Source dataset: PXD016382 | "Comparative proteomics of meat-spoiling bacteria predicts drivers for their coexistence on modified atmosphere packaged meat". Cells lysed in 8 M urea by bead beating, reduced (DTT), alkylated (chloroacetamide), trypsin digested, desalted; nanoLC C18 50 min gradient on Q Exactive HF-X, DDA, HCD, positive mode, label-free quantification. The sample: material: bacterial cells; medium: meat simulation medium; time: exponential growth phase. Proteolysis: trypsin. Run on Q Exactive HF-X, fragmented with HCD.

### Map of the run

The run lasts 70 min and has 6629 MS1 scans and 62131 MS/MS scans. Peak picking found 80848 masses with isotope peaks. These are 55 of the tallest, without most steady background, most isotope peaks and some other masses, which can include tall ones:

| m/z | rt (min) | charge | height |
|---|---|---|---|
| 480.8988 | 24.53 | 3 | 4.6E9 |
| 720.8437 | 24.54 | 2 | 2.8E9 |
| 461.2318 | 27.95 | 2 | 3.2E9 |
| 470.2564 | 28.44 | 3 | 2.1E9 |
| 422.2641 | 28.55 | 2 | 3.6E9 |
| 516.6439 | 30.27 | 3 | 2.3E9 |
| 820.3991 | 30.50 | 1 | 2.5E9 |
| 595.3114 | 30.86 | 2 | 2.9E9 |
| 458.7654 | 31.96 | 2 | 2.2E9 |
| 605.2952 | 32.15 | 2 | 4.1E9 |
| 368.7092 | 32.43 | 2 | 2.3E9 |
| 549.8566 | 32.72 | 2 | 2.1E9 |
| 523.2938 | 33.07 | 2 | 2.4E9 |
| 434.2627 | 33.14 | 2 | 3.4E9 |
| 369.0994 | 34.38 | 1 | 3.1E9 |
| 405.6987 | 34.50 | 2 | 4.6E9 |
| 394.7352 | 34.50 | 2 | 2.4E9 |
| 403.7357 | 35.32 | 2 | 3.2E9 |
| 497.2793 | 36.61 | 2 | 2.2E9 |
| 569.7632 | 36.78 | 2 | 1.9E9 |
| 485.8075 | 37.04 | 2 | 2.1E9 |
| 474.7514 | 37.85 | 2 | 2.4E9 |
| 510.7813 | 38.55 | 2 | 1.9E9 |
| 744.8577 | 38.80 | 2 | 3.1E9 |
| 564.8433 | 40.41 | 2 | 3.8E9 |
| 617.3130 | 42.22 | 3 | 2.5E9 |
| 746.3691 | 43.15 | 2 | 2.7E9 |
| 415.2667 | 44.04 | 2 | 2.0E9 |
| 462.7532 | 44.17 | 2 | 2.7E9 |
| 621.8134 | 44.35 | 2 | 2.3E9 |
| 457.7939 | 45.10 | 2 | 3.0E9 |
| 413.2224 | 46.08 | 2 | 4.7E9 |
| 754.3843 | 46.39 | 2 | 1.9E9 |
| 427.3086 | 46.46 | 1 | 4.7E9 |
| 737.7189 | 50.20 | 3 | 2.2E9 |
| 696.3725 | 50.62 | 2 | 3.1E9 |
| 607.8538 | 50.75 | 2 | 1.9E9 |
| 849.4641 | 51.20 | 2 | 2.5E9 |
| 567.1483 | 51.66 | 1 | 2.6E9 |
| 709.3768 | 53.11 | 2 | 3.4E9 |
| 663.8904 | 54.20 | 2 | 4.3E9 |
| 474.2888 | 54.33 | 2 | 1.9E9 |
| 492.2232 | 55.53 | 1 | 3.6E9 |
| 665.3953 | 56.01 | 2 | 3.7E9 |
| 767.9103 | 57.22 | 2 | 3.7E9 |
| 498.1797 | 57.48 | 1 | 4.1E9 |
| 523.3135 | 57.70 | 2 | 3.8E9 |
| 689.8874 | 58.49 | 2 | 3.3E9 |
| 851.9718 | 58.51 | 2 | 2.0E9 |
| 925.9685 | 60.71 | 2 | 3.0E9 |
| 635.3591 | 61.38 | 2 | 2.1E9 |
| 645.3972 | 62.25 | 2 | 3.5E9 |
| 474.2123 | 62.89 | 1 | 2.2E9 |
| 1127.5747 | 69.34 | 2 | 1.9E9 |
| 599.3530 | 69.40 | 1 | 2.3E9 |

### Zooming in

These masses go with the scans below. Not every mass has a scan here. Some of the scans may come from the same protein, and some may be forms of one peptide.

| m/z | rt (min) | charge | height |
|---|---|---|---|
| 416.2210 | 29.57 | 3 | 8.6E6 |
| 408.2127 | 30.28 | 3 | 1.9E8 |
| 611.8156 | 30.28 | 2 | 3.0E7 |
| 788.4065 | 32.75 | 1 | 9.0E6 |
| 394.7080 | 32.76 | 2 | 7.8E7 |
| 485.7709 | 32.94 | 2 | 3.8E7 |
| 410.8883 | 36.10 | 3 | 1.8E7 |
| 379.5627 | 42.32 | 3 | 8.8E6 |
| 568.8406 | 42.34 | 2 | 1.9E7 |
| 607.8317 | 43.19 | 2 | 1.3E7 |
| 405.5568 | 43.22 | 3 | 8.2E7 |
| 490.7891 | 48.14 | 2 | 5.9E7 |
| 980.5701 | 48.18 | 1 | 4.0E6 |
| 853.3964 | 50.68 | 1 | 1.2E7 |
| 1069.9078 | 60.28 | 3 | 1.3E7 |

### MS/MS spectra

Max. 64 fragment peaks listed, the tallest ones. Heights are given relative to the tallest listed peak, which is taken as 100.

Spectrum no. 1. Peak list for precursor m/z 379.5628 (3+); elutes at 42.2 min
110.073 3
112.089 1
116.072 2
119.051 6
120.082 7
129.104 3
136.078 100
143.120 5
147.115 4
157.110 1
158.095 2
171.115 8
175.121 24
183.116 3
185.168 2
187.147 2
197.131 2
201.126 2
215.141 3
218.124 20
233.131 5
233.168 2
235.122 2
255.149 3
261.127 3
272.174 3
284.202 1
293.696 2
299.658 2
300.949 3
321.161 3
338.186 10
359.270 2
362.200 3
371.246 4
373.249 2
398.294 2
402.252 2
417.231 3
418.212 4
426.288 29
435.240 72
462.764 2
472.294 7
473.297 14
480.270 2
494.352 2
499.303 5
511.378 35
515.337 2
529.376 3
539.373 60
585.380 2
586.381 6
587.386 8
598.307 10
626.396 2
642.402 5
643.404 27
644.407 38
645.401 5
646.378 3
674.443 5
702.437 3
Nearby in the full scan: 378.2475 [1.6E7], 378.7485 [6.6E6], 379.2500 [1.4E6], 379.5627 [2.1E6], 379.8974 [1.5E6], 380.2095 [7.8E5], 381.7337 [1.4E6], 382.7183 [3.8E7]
Best match: RVLGLYPYR, 0.99
Source protein: Protein translocase subunit SecA (secA, A0AAW9JZ44)
Explained peaks: 136.078 = Imm-Y, 435.240 = y3, 539.373 = b5, 511.378 = a5, 426.288 = b4, 175.121 = y1, 218.124 = y3++, 598.307 = y4, 338.186 = y2, 171.115 = int LG, 120.082 = b2-NH3++, 233.131 = int YP-CO, 143.120 = int LG-CO, 674.443 = a6, 418.212 = y3-NH3, 702.437 = b6, 417.231 = y3-H2O, 261.127 = int YP, 321.161 = y2-NH3, 158.095 = y1-NH3, 398.294 = a4, 299.658 = y4++, 157.110 = y1-H2O, 112.089 = Imm-R-NH3, 284.202 = int LGL

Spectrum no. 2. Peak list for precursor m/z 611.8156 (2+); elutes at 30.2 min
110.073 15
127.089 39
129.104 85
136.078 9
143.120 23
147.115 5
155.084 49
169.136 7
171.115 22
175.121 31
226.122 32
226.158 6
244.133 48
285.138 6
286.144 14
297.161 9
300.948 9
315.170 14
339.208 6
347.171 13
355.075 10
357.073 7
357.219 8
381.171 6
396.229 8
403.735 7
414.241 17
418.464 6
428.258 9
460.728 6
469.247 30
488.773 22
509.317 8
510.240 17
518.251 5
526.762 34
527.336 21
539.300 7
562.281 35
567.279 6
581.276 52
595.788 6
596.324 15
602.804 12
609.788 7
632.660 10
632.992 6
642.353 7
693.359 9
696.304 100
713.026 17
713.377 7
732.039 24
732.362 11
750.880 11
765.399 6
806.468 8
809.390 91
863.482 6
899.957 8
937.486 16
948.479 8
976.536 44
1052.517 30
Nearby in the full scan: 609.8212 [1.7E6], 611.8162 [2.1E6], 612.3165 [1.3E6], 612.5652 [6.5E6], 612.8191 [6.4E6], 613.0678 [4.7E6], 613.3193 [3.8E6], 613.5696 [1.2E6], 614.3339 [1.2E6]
Best match: VADKIDAYGDR, 0.99
Source protein: Protein translocase subunit SecA (secA, A0AAW9JZ44)
Explained peaks: 696.304 = y6, 809.390 = y7, 581.276 = y5, 244.133 = int DK, 562.281 = y10++, 526.762 = y9++, 175.121 = y1, 1052.517 = y9, 469.247 = y8++, 143.120 = a2, 171.115 = b2, 414.241 = b4, 510.240 = y4, 937.486 = y8, 286.144 = b3, 315.170 = int ADK, 347.171 = y3, 602.804 = prec-H2O++, 136.078 = Imm-Y, 428.258 = int ADKI, 357.219 = int DKI, 509.317 = b5-H2O, 396.229 = b4-H2O, 642.353 = b6, 518.251 = y9-NH3++

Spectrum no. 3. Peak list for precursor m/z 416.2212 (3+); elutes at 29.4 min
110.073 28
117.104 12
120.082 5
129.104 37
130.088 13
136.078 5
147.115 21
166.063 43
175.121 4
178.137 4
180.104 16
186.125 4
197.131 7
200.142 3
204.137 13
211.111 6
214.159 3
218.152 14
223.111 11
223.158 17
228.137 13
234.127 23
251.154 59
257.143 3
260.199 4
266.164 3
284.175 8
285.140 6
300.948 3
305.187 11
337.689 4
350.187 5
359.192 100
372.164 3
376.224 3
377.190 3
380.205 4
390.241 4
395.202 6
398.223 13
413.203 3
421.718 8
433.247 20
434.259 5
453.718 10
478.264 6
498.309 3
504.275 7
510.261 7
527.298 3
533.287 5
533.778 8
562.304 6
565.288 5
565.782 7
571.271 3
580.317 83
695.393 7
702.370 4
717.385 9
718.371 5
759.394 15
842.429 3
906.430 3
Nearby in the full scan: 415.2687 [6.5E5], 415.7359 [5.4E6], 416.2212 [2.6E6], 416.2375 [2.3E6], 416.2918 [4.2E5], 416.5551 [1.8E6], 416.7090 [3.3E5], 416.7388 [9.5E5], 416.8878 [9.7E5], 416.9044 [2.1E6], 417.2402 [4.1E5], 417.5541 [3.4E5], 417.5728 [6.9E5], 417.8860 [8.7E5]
Best match: VQLM[+15.9949]GGM[+15.9949]TLHK, 0.99
Source protein: Protein translocase subunit SecA (secA, A0AAW9JZ44)
Explained peaks: 129.104 = y1-H2O, 110.073 = Imm-H, 147.115 = y1, 759.394 = y7, 130.088 = y1-NH3, 228.137 = b2, 453.718 = y8++, 284.175 = y2, 421.718 = y8-CH4SO++, 565.782 = y10-NH3++, 695.393 = y7-CH4SO, 510.261 = y9++, 211.111 = b2-NH3, 478.264 = y9-CH4SO++, 565.288 = y10-H2O++, 702.370 = y6, 498.309 = y4, 200.142 = a2, 906.430 = y8, 842.429 = y8-CH4SO, 266.164 = y2-H2O

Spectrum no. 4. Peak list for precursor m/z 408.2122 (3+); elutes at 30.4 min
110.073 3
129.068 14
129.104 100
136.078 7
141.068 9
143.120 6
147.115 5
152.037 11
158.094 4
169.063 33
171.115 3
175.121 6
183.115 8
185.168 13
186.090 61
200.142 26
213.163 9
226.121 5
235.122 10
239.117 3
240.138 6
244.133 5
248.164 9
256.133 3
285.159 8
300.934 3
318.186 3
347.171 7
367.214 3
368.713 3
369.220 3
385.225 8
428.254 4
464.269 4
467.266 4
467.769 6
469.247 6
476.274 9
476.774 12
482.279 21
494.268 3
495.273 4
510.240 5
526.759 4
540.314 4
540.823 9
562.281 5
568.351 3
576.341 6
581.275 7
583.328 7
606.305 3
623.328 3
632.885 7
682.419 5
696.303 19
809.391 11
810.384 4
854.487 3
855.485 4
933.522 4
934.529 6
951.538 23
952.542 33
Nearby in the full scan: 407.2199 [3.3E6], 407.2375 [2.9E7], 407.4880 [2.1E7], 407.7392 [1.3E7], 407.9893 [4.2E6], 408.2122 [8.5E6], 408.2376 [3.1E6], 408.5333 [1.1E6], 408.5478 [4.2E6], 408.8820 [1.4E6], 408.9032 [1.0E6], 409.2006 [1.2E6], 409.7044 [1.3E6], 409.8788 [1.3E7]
Same neutral mass as scan 2, in a different charge state and at about the same time. Shared peaks include that scan's y3, y4, y5, y6, y7, y8++, y9++ and y10++.
Best match: VADKIDAYGDR, 0.90
Source protein: Protein translocase subunit SecA (secA, A0AAW9JZ44)
Explained peaks: 696.303 = y6, 809.391 = y7, 581.275 = y5, 136.078 = Imm-Y, 347.171 = y3, 143.120 = a2, 175.121 = y1, 469.247 = y8++, 562.281 = y10++, 510.240 = y4, 158.094 = y1-NH3, 526.759 = y9++, 171.115 = b2

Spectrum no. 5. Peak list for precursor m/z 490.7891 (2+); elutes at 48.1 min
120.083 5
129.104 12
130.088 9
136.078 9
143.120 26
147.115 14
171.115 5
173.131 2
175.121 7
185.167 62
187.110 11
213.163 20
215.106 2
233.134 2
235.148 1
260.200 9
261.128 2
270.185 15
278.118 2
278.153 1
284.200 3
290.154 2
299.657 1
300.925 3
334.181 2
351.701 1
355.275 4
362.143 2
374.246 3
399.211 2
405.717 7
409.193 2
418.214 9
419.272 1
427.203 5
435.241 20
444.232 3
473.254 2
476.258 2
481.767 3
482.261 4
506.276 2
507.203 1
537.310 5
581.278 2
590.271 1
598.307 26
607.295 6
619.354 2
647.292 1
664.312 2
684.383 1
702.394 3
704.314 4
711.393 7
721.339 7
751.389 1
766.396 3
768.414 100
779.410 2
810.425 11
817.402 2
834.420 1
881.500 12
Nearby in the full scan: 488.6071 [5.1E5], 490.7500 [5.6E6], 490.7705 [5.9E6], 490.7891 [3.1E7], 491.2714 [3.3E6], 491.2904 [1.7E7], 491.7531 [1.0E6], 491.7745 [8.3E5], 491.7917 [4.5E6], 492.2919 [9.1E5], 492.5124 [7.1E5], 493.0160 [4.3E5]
Against scan 1, this peptide measures about 156.10 Da lighter. The peaks in common include scan 1's y1, y3, y4 and y4++. Moved by the same mass: scan 1's b4 to 270.185 (b3 here).
Best match: VLGLYPYR, 0.99
Source protein: Protein translocase subunit SecA (secA, A0AAW9JZ44)
Explained peaks: 768.414 = y6, 185.167 = a2, 598.307 = y4, 143.120 = int LG-CO, 213.163 = b2, 435.241 = y3, 270.185 = b3, 881.500 = y7, 418.214 = y3-NH3, 136.078 = Imm-Y, 175.121 = y1, 711.393 = y5, 171.115 = int LG, 284.200 = int LGL, 581.278 = y4-NH3, 261.128 = int YP, 233.134 = int YP-CO, 334.181 = int GLY, 751.389 = y6-NH3, 299.657 = y4++

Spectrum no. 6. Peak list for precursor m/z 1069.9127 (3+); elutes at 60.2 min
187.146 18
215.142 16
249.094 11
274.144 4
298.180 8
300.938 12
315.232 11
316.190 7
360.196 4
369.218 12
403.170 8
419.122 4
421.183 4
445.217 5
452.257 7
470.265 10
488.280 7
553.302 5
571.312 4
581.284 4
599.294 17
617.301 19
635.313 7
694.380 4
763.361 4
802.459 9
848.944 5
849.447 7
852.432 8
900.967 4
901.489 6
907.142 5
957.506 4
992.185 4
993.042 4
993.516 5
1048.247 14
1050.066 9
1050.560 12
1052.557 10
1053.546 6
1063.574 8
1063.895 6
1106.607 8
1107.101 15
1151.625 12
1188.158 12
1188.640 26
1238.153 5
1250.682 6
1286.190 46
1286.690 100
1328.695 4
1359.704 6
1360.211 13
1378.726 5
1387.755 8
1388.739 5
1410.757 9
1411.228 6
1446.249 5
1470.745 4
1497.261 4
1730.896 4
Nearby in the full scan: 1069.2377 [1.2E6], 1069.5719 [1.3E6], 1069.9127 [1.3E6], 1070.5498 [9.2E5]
Best match: TLTATM[+15.9949]PVYLN[+0.9840]ALAGEGVHVVTVNEYLASR with an M+1 precursor, 0.90
Source protein: Protein translocase subunit SecA (secA, A0AAW9JZ44)
Explained peaks: 1286.690 = y24++, 1188.640 = y22++, 617.301 = b6-H2O, 187.146 = a2, 215.142 = b2, 1107.101 = y21++, 1360.211 = y25++, 1151.625 = y10, 1050.560 = y20++, 369.218 = b4-H2O, 249.094 = int TM[+15.9949], 1052.557 = y9, 470.265 = b5-H2O, 1410.757 = y26++, 298.180 = b3-H2O, 1387.755 = y12, 1063.574 = prec-H2O+++, 852.432 = y7, 488.280 = b5, 316.190 = b3, 635.313 = b6, 1250.682 = y11, 1063.895 = prec-NH3+++, 1388.739 = b13-H2O, 445.217 = int TM[+15.9949]PV, 1238.153 = y23++, 1378.726 = y26-CH4SO++, 1446.249 = y27++, 694.380 = y12++, 421.183 = int TATM[+15.9949], 274.144 = int TAT, 360.196 = int PVY, 993.042 = y19++, 900.967 = y17++, 957.506 = y18++

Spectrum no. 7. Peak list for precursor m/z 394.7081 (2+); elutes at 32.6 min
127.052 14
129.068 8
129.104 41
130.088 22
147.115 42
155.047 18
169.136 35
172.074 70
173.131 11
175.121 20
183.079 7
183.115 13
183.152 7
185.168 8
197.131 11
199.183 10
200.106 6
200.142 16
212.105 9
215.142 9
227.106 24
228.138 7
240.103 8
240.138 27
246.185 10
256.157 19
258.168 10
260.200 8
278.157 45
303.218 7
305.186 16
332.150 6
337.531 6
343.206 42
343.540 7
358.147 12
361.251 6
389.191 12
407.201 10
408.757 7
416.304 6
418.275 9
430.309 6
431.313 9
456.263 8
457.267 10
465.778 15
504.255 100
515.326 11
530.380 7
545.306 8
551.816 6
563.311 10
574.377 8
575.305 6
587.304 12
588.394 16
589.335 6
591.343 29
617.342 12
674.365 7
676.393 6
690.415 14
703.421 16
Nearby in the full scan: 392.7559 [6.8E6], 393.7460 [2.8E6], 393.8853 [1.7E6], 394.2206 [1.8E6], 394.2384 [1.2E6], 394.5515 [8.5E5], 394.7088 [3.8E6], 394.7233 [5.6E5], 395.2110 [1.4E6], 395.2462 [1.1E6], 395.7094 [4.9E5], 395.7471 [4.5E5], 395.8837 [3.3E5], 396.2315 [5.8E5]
Best match: GNIPEMK, 0.99
Source protein: Protein translocase subunit SecA (secA, A0AAW9JZ44)
Explained peaks: 504.255 = y4, 172.074 = b2, 278.157 = y2, 147.115 = y1, 129.104 = y1-H2O, 130.088 = y1-NH3, 155.047 = b2-NH3, 358.147 = int PEM, 617.342 = y5, 389.191 = y3-H2O, 407.201 = y3

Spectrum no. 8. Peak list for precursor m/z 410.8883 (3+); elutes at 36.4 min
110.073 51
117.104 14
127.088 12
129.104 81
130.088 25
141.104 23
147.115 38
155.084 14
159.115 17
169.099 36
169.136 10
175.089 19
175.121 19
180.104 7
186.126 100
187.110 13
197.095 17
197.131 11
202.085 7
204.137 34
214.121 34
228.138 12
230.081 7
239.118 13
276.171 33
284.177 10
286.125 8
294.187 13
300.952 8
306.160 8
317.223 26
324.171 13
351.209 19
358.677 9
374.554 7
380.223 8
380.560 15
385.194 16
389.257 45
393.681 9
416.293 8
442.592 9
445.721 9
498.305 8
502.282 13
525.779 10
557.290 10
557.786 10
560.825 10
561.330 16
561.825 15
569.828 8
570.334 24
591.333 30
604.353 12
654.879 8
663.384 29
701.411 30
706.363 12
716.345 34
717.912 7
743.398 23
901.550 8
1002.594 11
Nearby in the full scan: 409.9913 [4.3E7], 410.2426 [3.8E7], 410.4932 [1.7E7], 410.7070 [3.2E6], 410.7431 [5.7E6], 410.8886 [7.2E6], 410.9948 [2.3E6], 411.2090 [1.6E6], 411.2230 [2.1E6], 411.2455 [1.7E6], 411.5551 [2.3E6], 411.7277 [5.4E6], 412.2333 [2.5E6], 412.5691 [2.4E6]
Against scan 3, the neutral mass is about 16.00 Da lighter. Shared peaks include that scan's b2, y1 and y2. Moved by the same mass, divided by the ion's charge: that scan's y7 to 743.398, y8++ to 445.721.
Best match: VQLM[+15.9949]GGMTLHK, 0.98
Source protein: Protein translocase subunit SecA (secA, A0AAW9JZ44)
Explained peaks: 129.104 = y1-H2O, 110.073 = Imm-H, 147.115 = y1, 130.088 = y1-NH3, 743.398 = y7, 228.138 = b2, 557.786 = y10-NH3++, 557.290 = y10-H2O++, 284.177 = y2, 445.721 = y8++

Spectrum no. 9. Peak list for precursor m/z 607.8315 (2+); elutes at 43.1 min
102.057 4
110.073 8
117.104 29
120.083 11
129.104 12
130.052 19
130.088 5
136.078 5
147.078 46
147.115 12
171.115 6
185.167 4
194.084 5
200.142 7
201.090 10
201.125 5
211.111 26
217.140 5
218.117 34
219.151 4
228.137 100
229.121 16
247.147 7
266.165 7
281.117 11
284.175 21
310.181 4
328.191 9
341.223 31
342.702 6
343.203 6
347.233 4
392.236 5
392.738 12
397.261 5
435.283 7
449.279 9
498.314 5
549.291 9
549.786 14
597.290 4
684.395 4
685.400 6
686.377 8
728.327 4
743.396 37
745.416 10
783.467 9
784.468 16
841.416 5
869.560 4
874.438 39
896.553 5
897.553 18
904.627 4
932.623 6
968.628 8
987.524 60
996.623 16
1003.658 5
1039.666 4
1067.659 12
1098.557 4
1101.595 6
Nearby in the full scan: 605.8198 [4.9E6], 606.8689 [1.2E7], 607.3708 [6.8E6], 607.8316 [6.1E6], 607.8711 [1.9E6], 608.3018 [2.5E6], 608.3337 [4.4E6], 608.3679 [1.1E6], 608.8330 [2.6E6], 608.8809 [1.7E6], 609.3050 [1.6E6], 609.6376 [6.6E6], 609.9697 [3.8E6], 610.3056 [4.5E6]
Relative to scan 8, the neutral mass is about 15.99 Da lighter. Recurring here: that scan's b2, y1, y2 and y7.
Best match: VQLMGGMTLHK, 0.99
Source protein: Protein translocase subunit SecA (secA, A0AAW9JZ44)
Explained peaks: 228.137 = b2, 987.524 = y9, 874.438 = y8, 743.396 = y7, 341.223 = b3, 211.111 = b2-NH3, 284.175 = y2, 549.786 = y10-NH3++, 147.115 = y1, 129.104 = y1-H2O, 549.291 = y10-H2O++, 686.377 = y6, 110.073 = Imm-H, 266.165 = y2-H2O, 200.142 = a2, 130.088 = y1-NH3, 498.314 = y4, 397.261 = y3, 1098.557 = y10-NH3

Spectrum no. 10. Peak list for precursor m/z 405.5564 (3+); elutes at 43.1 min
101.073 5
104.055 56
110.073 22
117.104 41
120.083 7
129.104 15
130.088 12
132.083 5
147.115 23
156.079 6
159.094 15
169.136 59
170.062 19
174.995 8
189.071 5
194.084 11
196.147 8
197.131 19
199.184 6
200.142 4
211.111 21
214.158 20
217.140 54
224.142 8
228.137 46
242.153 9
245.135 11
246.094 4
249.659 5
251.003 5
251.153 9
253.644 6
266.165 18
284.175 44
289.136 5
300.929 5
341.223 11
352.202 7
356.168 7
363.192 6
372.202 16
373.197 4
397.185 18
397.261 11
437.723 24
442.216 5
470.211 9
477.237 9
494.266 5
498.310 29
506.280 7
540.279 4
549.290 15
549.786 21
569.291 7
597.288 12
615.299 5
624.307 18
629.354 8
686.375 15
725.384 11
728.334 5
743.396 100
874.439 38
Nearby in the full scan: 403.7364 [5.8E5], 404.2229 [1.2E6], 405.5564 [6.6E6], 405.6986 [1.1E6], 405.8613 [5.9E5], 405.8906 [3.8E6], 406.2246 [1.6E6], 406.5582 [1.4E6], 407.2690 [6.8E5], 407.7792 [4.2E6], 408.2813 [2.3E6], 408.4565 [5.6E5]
The same neutral mass as scan 9, in a different charge state and at about the same time. The peaks in common include that scan's b3, y1, y2, y3, y4, y6, y7 and y8.
Best match: VQLMGGMTLHK, 0.99
Source protein: Protein translocase subunit SecA (secA, A0AAW9JZ44)
Explained peaks: 743.396 = y7, 104.055 = Imm-M, 217.140 = int LM-CO, 228.137 = b2, 284.175 = y2, 874.439 = y8, 498.310 = y4, 437.723 = y8++, 147.115 = y1, 110.073 = Imm-H, 211.111 = b2-NH3, 549.786 = y10-NH3++, 214.158 = int QL-CO, 266.165 = y2-H2O, 372.202 = y7++, 549.290 = y10-H2O++, 129.104 = y1-H2O, 686.375 = y6, 130.088 = y1-NH3, 725.384 = y7-H2O, 397.261 = y3, 341.223 = b3, 245.135 = int LM, 242.153 = int QL, 251.153 = int LH, 629.354 = y5, 352.202 = int TLH, 363.192 = y7-H2O++, 494.266 = y9++, 189.071 = int MG, 249.659 = y4++, 101.073 = Imm-Q, 200.142 = a2, 246.094 = int MGG, 373.197 = int QLM

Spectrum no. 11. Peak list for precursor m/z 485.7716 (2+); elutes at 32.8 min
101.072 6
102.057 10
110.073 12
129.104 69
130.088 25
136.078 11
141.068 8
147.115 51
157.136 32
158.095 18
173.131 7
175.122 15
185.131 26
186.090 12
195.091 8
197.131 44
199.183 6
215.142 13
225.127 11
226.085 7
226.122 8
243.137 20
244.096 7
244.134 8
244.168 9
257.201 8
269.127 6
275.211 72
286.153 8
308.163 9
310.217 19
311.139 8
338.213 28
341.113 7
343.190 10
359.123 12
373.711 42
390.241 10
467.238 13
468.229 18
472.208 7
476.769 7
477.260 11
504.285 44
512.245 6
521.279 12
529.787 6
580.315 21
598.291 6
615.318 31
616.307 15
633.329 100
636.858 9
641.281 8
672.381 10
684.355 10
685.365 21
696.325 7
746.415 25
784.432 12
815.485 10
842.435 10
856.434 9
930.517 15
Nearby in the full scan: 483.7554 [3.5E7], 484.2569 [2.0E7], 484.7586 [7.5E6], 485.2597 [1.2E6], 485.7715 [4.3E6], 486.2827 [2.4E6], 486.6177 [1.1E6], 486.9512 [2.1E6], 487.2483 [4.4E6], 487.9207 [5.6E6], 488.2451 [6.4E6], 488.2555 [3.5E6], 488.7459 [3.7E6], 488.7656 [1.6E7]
Best match: [-17.0265]-QLIENDKK, 0.99
Source protein: Protein translocase subunit SecA (secA, A0AAW9JZ44)
Explained peaks: 633.329 = y5, 275.211 = y2, 129.104 = y1-H2O, 147.115 = y1, 504.285 = y4, 197.131 = a2, 373.711 = y6++, 615.318 = y5-H2O, 338.213 = b3, 746.415 = y6, 130.088 = y1-NH3, 243.137 = int IE, 310.217 = a3, 616.307 = y5-NH3, 215.142 = int IE-CO, 359.123 = int END, 477.260 = prec-NH3++, 225.127 = b2, 390.241 = y3, 102.057 = Imm-E, 308.163 = y5-H2O++, 257.201 = y2-H2O, 244.134 = y4-NH3++, 244.096 = int EN, 341.113 = int END-H2O, 472.208 = int IEND, 476.769 = prec-H2O++, 226.085 = int EN-H2O, 696.325 = b6, 101.072 = Imm-Q

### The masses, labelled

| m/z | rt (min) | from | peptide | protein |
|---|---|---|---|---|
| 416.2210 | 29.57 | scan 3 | VQLM[+15.9949]GGM[+15.9949]TLHK | secA |
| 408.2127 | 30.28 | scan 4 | VADKIDAYGDR | secA |
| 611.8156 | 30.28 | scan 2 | VADKIDAYGDR | secA |
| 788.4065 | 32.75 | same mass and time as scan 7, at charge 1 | GNIPEMK | secA |
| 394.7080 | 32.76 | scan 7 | GNIPEMK | secA |
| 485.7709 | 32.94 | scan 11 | [-17.0265]-QLIENDKK | secA |
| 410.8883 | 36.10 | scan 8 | VQLM[+15.9949]GGMTLHK | secA |
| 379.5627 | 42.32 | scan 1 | RVLGLYPYR | secA |
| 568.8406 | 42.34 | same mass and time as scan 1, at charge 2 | RVLGLYPYR | secA |
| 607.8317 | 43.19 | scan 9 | VQLMGGMTLHK | secA |
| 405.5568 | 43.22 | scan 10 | VQLMGGMTLHK | secA |
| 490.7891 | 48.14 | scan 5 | VLGLYPYR | secA |
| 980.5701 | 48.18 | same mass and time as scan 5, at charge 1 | VLGLYPYR | secA |
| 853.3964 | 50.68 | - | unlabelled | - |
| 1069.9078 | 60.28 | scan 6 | TLTATM[+15.9949]PVYLN[+0.9840]ALAGEGVHVVTVNEYLASR with an M+1 precursor | secA |

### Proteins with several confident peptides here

- Scans 1, 2, 3, 4, 5, 6, 7, 8, 9, 10 and 11: 7 peptides of Protein translocase subunit SecA (secA, A0AAW9JZ44). These scans cover residues 7-14, 22-32, 75-101 and 107-136 of its 839 residues.